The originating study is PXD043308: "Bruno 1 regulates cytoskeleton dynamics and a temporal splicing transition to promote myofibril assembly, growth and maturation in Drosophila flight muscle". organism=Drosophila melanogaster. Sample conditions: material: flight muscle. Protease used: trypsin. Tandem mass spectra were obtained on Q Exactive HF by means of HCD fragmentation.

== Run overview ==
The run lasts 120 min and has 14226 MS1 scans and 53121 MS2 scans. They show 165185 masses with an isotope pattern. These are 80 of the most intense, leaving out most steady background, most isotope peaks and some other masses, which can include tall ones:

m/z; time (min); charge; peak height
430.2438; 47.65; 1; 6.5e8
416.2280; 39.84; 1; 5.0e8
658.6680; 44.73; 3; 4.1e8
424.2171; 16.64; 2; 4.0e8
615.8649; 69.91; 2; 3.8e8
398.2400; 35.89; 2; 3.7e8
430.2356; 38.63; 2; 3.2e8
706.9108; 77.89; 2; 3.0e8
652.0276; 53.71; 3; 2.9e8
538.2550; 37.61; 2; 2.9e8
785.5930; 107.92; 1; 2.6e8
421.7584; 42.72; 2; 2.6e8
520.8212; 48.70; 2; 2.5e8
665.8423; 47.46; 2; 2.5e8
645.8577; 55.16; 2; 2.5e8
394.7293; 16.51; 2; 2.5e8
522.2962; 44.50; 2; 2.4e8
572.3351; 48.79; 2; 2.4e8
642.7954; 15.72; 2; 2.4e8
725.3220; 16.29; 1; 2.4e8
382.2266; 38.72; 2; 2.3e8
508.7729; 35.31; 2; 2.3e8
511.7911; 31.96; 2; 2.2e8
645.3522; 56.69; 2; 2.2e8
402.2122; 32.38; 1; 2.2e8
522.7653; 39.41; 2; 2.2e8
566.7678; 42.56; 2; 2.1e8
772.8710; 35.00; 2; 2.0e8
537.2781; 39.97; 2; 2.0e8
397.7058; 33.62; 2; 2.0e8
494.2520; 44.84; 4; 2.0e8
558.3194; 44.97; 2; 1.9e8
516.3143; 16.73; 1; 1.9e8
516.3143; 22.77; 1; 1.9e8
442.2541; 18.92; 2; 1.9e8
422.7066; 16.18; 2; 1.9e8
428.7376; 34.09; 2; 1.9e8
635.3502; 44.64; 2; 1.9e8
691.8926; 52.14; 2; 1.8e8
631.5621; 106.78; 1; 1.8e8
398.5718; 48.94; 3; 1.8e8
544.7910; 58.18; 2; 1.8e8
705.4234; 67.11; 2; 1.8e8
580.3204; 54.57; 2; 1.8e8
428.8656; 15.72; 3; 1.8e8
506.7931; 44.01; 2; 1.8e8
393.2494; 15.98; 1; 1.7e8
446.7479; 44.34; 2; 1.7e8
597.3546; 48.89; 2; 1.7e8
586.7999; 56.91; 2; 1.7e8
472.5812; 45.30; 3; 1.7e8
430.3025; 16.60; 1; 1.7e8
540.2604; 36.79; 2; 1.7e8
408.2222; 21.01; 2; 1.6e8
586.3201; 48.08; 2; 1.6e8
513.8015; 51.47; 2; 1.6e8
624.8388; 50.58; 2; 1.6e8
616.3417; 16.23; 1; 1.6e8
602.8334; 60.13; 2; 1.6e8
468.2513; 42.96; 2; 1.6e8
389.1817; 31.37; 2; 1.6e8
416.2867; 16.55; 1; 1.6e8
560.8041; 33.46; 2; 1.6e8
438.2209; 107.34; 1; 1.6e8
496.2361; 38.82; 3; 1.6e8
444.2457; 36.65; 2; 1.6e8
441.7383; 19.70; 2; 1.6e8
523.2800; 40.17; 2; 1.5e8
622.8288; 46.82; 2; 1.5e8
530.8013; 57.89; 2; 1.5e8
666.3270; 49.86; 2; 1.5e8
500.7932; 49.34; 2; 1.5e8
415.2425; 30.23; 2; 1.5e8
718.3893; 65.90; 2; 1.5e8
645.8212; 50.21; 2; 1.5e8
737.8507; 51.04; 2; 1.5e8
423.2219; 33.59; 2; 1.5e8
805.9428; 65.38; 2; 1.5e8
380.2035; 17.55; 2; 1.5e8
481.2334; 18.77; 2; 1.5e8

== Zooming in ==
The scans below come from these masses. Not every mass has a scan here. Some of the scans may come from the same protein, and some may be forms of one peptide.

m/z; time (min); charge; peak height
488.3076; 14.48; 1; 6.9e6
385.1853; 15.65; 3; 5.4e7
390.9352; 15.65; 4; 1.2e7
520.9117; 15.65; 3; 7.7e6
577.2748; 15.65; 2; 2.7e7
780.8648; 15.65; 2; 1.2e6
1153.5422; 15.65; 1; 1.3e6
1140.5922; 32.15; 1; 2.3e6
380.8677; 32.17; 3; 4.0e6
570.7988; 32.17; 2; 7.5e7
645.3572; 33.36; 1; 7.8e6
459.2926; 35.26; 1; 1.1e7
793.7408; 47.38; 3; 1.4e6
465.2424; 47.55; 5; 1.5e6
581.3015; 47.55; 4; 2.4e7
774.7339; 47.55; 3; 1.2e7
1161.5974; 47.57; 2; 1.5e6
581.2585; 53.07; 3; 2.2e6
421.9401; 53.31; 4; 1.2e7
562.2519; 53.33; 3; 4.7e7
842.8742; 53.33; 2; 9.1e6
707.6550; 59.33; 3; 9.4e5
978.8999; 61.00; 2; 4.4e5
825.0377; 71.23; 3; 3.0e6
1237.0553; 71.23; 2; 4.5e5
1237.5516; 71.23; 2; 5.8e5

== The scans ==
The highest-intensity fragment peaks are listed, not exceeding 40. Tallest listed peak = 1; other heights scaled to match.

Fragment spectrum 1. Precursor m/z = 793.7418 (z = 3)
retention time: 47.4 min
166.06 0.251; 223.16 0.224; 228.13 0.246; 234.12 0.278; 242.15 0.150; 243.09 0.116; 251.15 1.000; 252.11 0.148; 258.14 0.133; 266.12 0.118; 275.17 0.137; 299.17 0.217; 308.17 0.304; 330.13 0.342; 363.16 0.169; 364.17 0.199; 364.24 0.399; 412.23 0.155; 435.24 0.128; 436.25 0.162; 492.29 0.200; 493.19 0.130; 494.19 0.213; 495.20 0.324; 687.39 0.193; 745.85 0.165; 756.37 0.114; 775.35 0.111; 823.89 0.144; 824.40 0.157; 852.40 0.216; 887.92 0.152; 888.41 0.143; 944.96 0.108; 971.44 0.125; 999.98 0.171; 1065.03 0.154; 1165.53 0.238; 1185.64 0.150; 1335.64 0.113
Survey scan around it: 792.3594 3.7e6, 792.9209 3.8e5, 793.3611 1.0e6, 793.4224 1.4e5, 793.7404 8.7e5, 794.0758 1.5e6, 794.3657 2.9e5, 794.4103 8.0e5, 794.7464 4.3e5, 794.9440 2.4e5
Ions assigned: 251.15 (b2), 364.24 (b3), 1165.53 (y9), 223.16 (a2), 852.40 (y15(2+)), 492.29 (b4), 999.98 (y18-17(2+)), 824.40 (y7-18), 412.23 (y3), 1065.03 (y19(2+)), 887.92 (y16(2+)), 242.15 (int IQ), 823.89 (y14(2+)), 275.17 (y2), 258.14 (y2-17), 971.44 (y8), 266.12 (int HQ)
Proposed sequence: IHIQLAGPGVEVH(cam)ESDEVHQK, 0.70

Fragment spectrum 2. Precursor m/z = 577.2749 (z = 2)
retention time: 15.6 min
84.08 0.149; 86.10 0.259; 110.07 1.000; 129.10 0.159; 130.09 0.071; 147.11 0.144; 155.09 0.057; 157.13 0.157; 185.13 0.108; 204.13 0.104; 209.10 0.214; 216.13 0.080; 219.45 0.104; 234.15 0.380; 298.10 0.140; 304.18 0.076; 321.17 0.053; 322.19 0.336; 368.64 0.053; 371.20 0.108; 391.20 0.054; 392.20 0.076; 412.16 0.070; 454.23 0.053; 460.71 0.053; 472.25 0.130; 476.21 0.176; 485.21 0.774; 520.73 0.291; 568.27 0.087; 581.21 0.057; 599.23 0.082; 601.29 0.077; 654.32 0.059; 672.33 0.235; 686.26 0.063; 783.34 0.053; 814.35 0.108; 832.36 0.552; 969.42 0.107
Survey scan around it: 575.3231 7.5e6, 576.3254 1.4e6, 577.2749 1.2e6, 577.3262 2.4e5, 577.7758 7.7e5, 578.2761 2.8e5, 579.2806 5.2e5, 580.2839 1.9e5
Ions assigned: 110.07 (imm. H), 485.21 (y8(2+)), 832.36 (y7), 234.15 (y2), 322.19 (b3), 520.73 (y9(2+)), 86.10 (imm. L/I), 672.33 (y6), 209.10 (int AH), 476.21 (y8-18(2+)), 129.10 (y1-18), 157.13 (a2), 84.08 (imm. K-17), 147.11 (y1), 298.10 (int HC(cam)), 472.25 (y4), 814.35 (y7-18), 371.20 (y3), 185.13 (b2), 969.42 (y8), 568.27 (parent-18(2+)), 216.13 (y2-18), 601.29 (y5), 304.18 (b3-18), 130.09 (y1-17), 654.32 (y6-18), 783.34 (b7), 460.71 (b8(2+))
Proposed sequence: IAHC(cam)AETHSK, 0.99

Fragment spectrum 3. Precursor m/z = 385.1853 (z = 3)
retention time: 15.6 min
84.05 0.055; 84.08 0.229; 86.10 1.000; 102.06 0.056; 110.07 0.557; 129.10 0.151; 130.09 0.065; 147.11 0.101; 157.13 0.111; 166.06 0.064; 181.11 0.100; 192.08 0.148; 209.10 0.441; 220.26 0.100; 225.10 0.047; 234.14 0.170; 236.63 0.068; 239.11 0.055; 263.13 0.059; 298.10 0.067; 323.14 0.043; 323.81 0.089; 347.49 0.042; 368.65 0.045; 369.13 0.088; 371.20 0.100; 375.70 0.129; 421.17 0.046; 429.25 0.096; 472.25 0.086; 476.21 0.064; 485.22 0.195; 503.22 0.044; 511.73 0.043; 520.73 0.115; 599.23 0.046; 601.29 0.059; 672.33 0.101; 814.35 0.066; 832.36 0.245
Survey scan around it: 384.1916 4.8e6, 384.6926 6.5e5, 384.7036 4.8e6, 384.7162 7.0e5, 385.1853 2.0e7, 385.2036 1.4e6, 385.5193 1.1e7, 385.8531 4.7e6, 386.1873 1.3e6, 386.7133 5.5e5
Same neutral mass as scan 2, at another charge and at about the same time. The peaks in common include scan 2's y2, y3, y4, y5, y6, y7, y8(2+) and y9(2+).
Ions assigned: 86.10 (imm. L/I), 110.07 (imm. H), 209.10 (int AH), 832.36 (y7), 84.08 (imm. K-17), 485.22 (y8(2+)), 234.14 (y2), 129.10 (y1-18), 520.73 (y9(2+)), 157.13 (a2), 147.11 (y1), 672.33 (y6), 371.20 (y3), 181.11 (int AH-28), 323.81 (y8(3+)), 369.13 (int AHC(cam)), 472.25 (y4), 236.63 (y4(2+)), 298.10 (int HC(cam)), 814.35 (y7-18), 130.09 (y1-17), 476.21 (y8-18(2+)), 601.29 (y5), 102.06 (imm. E), 84.05 (imm. E-18), 239.11 (int TH), 225.10 (int HS), 511.73 (y9-18(2+)), 347.49 (y9(3+))
Proposed sequence: IAHC(cam)AETHSK, 0.99

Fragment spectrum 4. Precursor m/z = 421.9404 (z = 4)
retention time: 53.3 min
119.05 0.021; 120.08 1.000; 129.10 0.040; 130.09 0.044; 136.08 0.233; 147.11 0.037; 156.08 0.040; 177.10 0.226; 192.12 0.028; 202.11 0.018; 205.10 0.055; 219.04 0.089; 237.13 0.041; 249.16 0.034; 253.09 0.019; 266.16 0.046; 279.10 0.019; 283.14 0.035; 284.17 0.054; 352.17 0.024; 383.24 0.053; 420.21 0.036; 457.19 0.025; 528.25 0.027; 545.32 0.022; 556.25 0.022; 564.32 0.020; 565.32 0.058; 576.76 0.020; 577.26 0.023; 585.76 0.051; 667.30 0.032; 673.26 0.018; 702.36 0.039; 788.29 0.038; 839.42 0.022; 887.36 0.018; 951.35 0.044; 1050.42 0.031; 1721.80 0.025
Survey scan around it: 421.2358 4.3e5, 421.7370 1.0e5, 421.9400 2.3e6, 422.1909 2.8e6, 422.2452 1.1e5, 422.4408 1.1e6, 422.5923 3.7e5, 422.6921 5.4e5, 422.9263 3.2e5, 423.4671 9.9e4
Ions assigned: 120.08 (imm. F), 136.08 (imm. Y), 177.10 (a2), 205.10 (b2), 284.17 (y2), 383.24 (y3), 585.76 (y10(2+)), 266.16 (y2-18), 130.09 (y1-17), 237.13 (int VH), 129.10 (y1-18), 702.36 (y6), 147.11 (y1), 420.21 (y7(2+)), 667.30 (y11(2+)), 192.12 (y3(2+)), 528.25 (y9(2+)), 457.19 (int DHGF), 352.17 (b3), 839.42 (y7), 576.76 (y10-18(2+)), 253.09 (int DH), 279.10 (int YD)
Proposed sequence: FGFYDTDHGFDVHK, 0.99

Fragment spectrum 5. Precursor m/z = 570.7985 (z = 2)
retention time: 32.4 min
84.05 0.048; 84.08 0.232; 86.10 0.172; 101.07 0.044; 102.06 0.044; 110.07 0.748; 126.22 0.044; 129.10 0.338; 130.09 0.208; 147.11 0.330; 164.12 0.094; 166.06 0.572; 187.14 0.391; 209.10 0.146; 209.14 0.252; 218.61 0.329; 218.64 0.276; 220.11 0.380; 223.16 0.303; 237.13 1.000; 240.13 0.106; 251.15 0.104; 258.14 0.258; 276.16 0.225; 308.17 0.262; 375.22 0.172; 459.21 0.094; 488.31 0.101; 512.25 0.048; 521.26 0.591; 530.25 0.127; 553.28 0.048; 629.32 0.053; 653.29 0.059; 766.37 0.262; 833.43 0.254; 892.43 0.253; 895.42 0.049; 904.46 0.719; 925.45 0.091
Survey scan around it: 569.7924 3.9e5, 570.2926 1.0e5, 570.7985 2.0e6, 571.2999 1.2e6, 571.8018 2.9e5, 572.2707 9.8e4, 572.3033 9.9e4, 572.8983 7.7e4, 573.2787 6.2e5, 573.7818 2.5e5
Ions assigned: 237.13 (b2), 110.07 (imm. H), 904.46 (y8), 521.26 (y9(2+)), 129.10 (y1-18), 147.11 (y1), 766.37 (b7), 308.17 (b3), 258.14 (y2-18), 833.43 (y7), 209.14 (a2), 84.08 (imm. K-17), 276.16 (y2), 130.09 (y1-17), 375.22 (y3), 86.10 (imm. L/I), 209.10 (int HA), 488.31 (y4), 459.21 (int SEEL), 653.29 (b6), 84.05 (imm. E-18), 102.06 (imm. E)
Proposed sequence: VHASEELVEK, 0.99

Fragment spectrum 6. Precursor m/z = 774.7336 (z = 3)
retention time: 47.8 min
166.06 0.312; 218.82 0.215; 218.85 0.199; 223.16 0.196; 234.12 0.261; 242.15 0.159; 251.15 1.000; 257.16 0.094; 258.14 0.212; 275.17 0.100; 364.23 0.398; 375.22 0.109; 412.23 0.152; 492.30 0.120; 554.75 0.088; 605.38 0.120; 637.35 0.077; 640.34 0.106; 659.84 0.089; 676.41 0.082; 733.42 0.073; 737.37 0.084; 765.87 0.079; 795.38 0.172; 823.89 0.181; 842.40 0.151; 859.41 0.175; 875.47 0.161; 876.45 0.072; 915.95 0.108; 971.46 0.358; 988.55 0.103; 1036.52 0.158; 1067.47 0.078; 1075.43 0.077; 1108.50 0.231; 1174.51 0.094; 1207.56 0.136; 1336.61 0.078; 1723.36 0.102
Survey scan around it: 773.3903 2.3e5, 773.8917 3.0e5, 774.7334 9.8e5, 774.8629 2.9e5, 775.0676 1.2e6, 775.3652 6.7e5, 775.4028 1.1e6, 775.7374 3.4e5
Ions assigned: 251.15 (b2), 364.23 (b3), 971.46 (y18-17(2+)), 1108.50 (y9), 258.14 (y2-17), 223.16 (a2), 823.89 (y15(2+)), 859.41 (y16(2+)), 795.38 (y14(2+)), 242.15 (int IQ), 1036.52 (y19(2+)), 412.23 (y3), 842.40 (y7), 1207.56 (y10), 492.30 (b4), 605.38 (b5), 915.95 (y17(2+)), 640.34 (y5), 275.17 (y2), 257.16 (y2-18), 554.75 (y9(2+)), 676.41 (b6), 1336.61 (y11)
Proposed sequence: IHIQLAGPGVEVHESDEVHQK, 0.99
Likely interfering peptide: DDGGSEITHYVVEK [z=2] - 375.22 (y3), 637.35 (y5), 988.55 (y8), 1075.43 (b10), 1174.51 (b11)

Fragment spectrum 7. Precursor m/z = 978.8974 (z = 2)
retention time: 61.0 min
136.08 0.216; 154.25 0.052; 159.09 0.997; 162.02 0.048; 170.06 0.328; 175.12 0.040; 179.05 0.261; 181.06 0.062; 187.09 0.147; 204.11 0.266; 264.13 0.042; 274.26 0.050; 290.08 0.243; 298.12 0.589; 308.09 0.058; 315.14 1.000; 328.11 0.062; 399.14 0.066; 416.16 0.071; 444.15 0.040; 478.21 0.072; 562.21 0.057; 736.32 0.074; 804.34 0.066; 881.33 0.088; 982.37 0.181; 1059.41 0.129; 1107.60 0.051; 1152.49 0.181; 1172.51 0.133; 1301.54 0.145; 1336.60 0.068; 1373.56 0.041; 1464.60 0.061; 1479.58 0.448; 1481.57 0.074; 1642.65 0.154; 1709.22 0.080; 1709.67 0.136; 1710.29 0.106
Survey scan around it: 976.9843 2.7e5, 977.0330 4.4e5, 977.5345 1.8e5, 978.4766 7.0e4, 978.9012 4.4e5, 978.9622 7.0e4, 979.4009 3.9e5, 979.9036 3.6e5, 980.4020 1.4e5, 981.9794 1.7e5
Ions assigned: 315.14 (b2), 159.09 (imm. W), 298.12 (b2-17), 1479.58 (y12), 179.05 (y1), 290.08 (y2-18), 136.08 (imm. Y), 982.37 (y7), 1152.49 (y9), 1642.65 (y13), 881.33 (y6), 478.21 (b3), 399.14 (int THC(cam)), 328.11 (int PDD), 308.09 (y2), 562.21 (int THC(cam)Y), 1373.56 (b11)
Proposed sequence: WQYPDDAVTHC(cam)YLEC(cam), 0.99

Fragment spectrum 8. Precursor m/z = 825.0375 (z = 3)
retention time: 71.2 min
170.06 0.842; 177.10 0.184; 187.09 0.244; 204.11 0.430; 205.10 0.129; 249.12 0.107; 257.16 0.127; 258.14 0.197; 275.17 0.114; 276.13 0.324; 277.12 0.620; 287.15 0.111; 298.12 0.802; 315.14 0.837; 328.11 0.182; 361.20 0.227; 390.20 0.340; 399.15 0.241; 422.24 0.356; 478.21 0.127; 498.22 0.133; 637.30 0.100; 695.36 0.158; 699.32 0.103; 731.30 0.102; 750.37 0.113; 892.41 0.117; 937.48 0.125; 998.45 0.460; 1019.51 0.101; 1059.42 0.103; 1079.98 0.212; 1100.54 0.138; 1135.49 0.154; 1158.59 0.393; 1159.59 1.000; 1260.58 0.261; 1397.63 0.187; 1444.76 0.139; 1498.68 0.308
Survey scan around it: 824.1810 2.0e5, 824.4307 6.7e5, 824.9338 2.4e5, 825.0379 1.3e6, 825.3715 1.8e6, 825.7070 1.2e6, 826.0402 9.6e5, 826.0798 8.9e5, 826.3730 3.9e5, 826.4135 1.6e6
Relative to scan 7, this peptide measures about 516.31 Da heavier. Recurring here: that scan's b2 and b3. Shifted by that mass: scan 7's y1 to 695.36 (y5 here), y6 to 1397.63 (y10 here), y7 to 1498.68 (y11 here).
Ions assigned: 315.14 (b2), 298.12 (b2-17), 998.45 (y16(2+)), 422.24 (y3), 276.13 (int FQ), 1498.68 (y11), 1260.58 (y9), 399.15 (int PDDA), 1079.98 (y17(2+)), 258.14 (y2-17), 1397.63 (y10), 328.11 (int PDD), 695.36 (y5), 1135.49 (y18-17(2+)), 1100.54 (y8), 498.22 (int PDDAV), 257.16 (y2-18), 478.21 (b3), 937.48 (y7), 892.41 (y14(2+)), 275.17 (y2), 287.15 (a2), 699.32 (y10(2+))
Proposed sequence: WQYPDDAVTHC(cam)YLEC(cam)IFQK, 0.99

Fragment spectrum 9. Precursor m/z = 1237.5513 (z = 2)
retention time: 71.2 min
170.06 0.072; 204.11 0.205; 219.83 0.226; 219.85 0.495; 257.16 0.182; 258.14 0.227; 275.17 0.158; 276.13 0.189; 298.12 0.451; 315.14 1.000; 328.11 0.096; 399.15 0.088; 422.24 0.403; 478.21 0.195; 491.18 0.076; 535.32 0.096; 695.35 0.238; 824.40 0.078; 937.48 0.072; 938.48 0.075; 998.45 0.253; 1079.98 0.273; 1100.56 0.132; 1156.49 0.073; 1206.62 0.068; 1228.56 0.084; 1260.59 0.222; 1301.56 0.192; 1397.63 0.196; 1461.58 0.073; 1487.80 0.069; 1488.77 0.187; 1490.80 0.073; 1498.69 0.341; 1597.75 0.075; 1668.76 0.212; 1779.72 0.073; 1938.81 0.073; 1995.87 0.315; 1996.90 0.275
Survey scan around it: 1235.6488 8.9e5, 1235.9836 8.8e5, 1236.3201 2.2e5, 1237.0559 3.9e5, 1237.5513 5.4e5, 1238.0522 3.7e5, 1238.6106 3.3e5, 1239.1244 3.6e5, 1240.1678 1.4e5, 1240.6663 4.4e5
Ions assigned: 315.14 (b2), 298.12 (b2-17), 422.24 (y3), 1498.69 (y11), 1995.87 (y16), 1079.98 (y17(2+)), 998.45 (y16(2+)), 695.35 (y5), 258.14 (y2-17), 1260.59 (y9), 1668.76 (y13), 1397.63 (y10), 478.21 (b3), 276.13 (int FQ), 257.16 (y2-18), 275.17 (y2), 1100.56 (y8), 535.32 (y4), 328.11 (int PDD), 399.15 (int PDDA), 1228.56 (parent-17(2+)), 824.40 (y6), 491.18 (int YPDD), 1597.75 (y12), 938.48 (y7 M+1), 1938.81 (b15), 937.48 (y7)
Proposed sequence: WQYPDDAVTHC(cam)YLEC(cam)IFQK via the M+1 peak, 0.99

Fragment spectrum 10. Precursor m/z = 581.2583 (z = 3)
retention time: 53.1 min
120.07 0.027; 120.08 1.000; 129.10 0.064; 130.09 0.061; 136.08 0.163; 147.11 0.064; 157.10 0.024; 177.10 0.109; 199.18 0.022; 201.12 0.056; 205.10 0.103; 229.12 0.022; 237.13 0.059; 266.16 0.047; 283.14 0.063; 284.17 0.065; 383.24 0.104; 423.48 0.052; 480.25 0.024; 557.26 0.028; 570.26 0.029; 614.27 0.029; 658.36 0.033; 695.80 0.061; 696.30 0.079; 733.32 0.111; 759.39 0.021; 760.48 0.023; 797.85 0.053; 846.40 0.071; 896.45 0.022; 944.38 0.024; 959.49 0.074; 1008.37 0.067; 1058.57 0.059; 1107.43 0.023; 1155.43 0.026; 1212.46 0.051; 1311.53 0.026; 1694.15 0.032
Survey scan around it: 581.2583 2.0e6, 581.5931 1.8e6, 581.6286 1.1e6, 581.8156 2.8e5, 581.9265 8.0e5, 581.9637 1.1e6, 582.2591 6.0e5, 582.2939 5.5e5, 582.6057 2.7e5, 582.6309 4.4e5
Ions assigned: 120.08 (imm. F), 136.08 (imm. Y), 177.10 (a2), 383.24 (y3), 205.10 (b2), 696.30 (y11(2+) M+1), 284.17 (y2), 129.10 (y1-18), 147.11 (y1), 130.09 (y1-17), 695.80 (y11(2+)), 237.13 (int VH), 797.85 (y13(2+)), 266.16 (y2-18), 614.27 (y10(2+)), 480.25 (y4-18)
Proposed sequence: FGFYDTDH(cam)GFDVHK, 0.50; FGFYDTDHGFD(cam)VHK, 0.20
These differ only in where the modification sits.

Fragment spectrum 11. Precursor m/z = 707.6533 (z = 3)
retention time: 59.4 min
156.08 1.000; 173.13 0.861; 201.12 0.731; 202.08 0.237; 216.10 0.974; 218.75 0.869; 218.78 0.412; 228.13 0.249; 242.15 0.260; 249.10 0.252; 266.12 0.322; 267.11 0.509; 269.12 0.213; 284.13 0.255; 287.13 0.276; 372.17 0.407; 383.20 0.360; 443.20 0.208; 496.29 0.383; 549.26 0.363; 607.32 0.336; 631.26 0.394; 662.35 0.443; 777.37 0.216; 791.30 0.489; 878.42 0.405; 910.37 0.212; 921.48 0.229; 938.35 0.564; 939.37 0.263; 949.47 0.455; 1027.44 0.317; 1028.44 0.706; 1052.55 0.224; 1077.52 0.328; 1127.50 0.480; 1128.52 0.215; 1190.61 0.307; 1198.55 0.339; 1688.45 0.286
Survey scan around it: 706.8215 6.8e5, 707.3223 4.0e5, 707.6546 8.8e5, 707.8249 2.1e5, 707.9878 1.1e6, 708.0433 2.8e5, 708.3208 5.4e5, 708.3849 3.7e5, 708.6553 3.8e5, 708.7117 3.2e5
Ions assigned: 156.08 (y1), 938.35 (b8), 267.11 (y2-17), 791.30 (b7), 372.17 (b3), 631.26 (b6), 496.29 (y4), 383.20 (y3), 607.32 (y5-17), 266.12 (y2-18), 284.13 (y2), 921.48 (y8-17), 1052.55 (y9), 910.37 (a8), 443.20 (b4)
Proposed sequence: AYHAGMC(cam)FMNSNLQLVQH, 0.99

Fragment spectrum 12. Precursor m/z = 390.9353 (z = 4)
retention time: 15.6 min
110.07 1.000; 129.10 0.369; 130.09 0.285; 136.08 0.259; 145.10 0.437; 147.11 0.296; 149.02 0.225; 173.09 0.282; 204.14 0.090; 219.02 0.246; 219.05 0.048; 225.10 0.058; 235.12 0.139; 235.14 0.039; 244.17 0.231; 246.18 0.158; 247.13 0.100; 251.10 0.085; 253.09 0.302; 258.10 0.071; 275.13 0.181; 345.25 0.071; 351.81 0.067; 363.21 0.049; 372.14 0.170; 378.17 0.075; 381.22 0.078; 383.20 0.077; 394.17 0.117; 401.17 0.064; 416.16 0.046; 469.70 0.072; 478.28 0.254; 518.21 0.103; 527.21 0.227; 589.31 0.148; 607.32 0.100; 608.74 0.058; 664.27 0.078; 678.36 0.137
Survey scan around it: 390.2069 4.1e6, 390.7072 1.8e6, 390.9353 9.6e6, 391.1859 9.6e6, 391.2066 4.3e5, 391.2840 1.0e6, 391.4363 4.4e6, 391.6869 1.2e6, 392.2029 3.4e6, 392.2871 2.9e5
Ions assigned: 110.07 (imm. H), 129.10 (y1-18), 253.09 (b2), 147.11 (y1), 130.09 (y1-17), 136.08 (imm. Y), 527.21 (b4), 275.13 (int HH), 372.14 (b3-18), 246.18 (y2), 518.21 (b8-18(2+)), 247.13 (int HH-28), 664.27 (b5), 378.17 (int DYV), 469.70 (b7(2+)), 345.25 (y3), 351.81 (b8(3+)), 401.17 (b6(2+)), 608.74 (b9(2+)), 225.10 (a2), 416.16 (int HDY)
Proposed sequence: DHHHHHHDYVVK, 0.99

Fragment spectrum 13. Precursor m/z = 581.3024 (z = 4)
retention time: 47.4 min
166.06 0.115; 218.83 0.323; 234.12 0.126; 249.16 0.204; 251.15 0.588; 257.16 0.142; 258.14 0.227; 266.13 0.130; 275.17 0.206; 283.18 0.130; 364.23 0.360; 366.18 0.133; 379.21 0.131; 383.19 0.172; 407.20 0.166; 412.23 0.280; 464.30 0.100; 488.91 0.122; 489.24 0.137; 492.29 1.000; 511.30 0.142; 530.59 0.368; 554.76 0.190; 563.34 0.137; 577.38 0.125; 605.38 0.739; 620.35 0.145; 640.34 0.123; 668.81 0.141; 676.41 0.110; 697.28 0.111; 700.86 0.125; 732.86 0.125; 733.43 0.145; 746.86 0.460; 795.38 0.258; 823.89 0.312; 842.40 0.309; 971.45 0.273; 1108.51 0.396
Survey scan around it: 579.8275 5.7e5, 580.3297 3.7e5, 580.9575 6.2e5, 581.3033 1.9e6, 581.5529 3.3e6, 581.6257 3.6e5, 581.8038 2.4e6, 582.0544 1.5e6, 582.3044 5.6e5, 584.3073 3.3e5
The same neutral mass as scan 6, in a different charge state and at about the same time. The peaks in common include that scan's y2, y3, y5, y7, y9, y9(2+), y14(2+) and y15(2+).
Ions assigned: 492.29 (b4), 605.38 (b5), 251.15 (b2), 746.86 (y13(2+)), 1108.51 (y9), 530.59 (y14(3+)), 364.23 (b3), 823.89 (y15(2+)), 842.40 (y7), 412.23 (y3), 971.45 (y8), 795.38 (y14(2+)), 258.14 (y2-17), 275.17 (y2), 554.76 (y9(2+)), 383.19 (int PGVE), 733.43 (b7), 257.16 (y2-18), 511.30 (y4), 668.81 (y11(2+)), 366.18 (int EVH), 379.21 (int HIQ), 266.13 (int HQ), 577.38 (a5), 640.34 (y5), 676.41 (b6), 464.30 (a4)
Proposed sequence: IHIQLAGPGVEVHESDEVHQK, 0.99

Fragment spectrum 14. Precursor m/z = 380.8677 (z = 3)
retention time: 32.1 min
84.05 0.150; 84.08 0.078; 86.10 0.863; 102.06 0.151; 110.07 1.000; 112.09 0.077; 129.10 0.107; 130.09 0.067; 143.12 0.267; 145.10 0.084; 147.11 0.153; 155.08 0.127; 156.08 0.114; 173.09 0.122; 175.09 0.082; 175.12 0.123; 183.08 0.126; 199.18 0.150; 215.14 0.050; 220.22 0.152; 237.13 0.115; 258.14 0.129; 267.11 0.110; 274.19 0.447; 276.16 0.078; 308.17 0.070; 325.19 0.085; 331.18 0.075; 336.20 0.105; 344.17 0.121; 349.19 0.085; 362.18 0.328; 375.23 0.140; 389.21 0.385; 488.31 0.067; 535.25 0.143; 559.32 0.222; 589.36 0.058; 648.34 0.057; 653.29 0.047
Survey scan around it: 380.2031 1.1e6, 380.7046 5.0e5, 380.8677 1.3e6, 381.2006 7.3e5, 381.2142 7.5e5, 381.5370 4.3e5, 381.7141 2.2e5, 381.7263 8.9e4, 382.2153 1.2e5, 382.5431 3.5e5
Same neutral mass as scan 5, in a different charge state and at about the same time. Shared peaks include scan 5's b2, b3, b6, y1, y2, y3 and y4.
Ions assigned: 110.07 (imm. H), 86.10 (imm. L/I), 147.11 (y1), 102.06 (imm. E), 84.05 (imm. E-18), 375.23 (y3), 258.14 (y2-18), 237.13 (b2), 129.10 (y1-18), 84.08 (imm. K-17), 276.16 (y2), 308.17 (b3), 130.09 (y1-17), 488.31 (y4), 653.29 (b6)
Proposed sequence: VHASEELVEK, 0.99

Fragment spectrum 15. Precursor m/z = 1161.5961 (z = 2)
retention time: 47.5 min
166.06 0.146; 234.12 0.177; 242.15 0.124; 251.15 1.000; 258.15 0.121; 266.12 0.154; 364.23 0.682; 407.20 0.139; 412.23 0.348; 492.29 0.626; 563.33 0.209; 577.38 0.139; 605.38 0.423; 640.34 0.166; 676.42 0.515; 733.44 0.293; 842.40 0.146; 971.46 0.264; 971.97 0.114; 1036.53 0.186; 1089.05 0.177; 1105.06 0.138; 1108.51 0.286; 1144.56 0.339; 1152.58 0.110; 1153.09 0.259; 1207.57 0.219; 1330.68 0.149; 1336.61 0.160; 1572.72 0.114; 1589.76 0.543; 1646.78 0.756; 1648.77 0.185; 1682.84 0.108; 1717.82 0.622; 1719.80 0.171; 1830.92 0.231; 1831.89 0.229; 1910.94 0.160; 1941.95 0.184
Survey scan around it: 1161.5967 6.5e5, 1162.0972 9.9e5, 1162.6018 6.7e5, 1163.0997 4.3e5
Same neutral mass as scan 6, at another charge and at about the same time. Shared peaks include scan 6's b6, y3, y5, y7, y9, y10, y11 and y19(2+).
Ions assigned: 251.15 (b2), 1646.78 (y15), 364.23 (b3), 492.29 (b4), 1717.82 (y16), 1589.76 (y14), 676.42 (b6), 605.38 (b5), 412.23 (y3), 733.44 (b7), 1108.51 (y9), 971.46 (y8), 1153.09 (parent-17(2+)), 1830.92 (y17), 1207.57 (y10), 1036.53 (y19(2+)), 1941.95 (y18-17), 640.34 (y5), 1336.61 (y11), 266.12 (int HQ), 842.40 (y7), 577.38 (a5), 1105.06 (y20(2+)), 242.15 (int IQ), 258.15 (y2-17), 1572.72 (y14-17), 1152.58 (parent-18(2+)), 1682.84 (b16)
Proposed sequence: IHIQLAGPGVEVHESDEVHQK, 0.99

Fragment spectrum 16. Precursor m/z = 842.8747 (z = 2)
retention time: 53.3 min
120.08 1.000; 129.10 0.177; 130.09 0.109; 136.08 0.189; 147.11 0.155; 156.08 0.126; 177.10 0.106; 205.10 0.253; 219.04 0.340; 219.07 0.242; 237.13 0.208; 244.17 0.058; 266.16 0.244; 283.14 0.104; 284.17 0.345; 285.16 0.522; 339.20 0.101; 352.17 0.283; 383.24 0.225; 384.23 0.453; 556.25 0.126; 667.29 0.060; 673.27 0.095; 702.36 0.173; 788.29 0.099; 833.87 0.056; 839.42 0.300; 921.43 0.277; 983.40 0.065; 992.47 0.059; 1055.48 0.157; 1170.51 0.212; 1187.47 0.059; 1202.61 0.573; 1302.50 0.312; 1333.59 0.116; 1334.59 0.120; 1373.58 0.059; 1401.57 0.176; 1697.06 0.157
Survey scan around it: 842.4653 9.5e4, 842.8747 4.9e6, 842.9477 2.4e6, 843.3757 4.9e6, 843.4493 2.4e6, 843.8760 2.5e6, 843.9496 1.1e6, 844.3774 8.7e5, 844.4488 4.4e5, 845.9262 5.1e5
Same neutral mass as scan 4, in a different charge state and at about the same time. Shared peaks include that scan's b2, b3, y1, y2, y3, y6, y7 and y11(2+).
Ions assigned: 120.08 (imm. F), 284.17 (y2), 1302.50 (b11), 839.42 (y7), 352.17 (b3), 205.10 (b2), 266.16 (y2-18), 383.24 (y3), 1170.51 (y10), 237.13 (int VH), 136.08 (imm. Y), 129.10 (y1-18), 1401.57 (b12), 702.36 (y6), 1055.48 (y9), 147.11 (y1), 1334.59 (y11 M+1), 1333.59 (y11), 130.09 (y1-17), 177.10 (a2), 983.40 (b8), 667.29 (y11(2+)), 1187.47 (b10), 1373.58 (a12), 833.87 (parent-18(2+))
Proposed sequence: FGFYDTDHGFDVHK, 0.99
Likely interfering peptide: GVQVVPIAPGDGSTYPK [z=2] - 244.17 (y2), 285.16 (b3), 384.23 (b4), 921.43 (y9), 992.47 (y10), 1202.61 (y12)

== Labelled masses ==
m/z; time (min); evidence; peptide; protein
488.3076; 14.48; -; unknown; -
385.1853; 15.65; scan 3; IAHC(cam)AETHSK; Obp99b
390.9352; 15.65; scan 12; DHHHHHHDYVVK; Obp99b
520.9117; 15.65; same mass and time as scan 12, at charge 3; DHHHHHHDYVVK; Obp99b
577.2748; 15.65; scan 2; IAHC(cam)AETHSK; Obp99b
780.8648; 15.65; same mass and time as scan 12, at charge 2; DHHHHHHDYVVK; Obp99b
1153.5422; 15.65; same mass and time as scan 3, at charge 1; IAHC(cam)AETHSK; Obp99b
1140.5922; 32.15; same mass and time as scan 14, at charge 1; VHASEELVEK; Obp99b
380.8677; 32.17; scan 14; VHASEELVEK; Obp99b
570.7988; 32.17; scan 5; VHASEELVEK; Obp99b
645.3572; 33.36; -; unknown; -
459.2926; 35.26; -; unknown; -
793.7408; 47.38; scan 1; IHIQLAGPGVEVH(cam)ESDEVHQK (uncertain); Obp99b, if the peptide is right
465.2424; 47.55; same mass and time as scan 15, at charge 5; IHIQLAGPGVEVHESDEVHQK; Obp99b
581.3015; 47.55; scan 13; IHIQLAGPGVEVHESDEVHQK; Obp99b
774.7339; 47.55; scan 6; IHIQLAGPGVEVHESDEVHQK; Obp99b
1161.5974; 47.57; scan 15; IHIQLAGPGVEVHESDEVHQK; Obp99b
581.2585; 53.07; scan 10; FGFYDTDH(cam)GFDVHK (only a guess); a variant or close relative of Obp99b, if the peptide is right
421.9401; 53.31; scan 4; FGFYDTDHGFDVHK; a variant or close relative of Obp99b
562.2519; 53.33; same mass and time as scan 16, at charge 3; FGFYDTDHGFDVHK; a variant or close relative of Obp99b
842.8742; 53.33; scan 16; FGFYDTDHGFDVHK; a variant or close relative of Obp99b
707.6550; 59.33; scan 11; AYHAGMC(cam)FMNSNLQLVQH; Obp99b
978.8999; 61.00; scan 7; WQYPDDAVTHC(cam)YLEC(cam); Obp99b
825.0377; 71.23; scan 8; WQYPDDAVTHC(cam)YLEC(cam)IFQK; Obp99b
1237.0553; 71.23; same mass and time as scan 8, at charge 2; WQYPDDAVTHC(cam)YLEC(cam)IFQK; Obp99b
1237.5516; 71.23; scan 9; WQYPDDAVTHC(cam)YLEC(cam)IFQK via the M+1 peak; Obp99b

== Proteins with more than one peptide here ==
- Scans 2, 3, 4, 5, 6, 7, 8, 9, 11, 12, 13, 14, 15 and 16: 8 peptides of General odorant-binding protein 99b (Obp99b, Q9VAI6) or of its close relatives. Scans 1 and 10 may belong here too.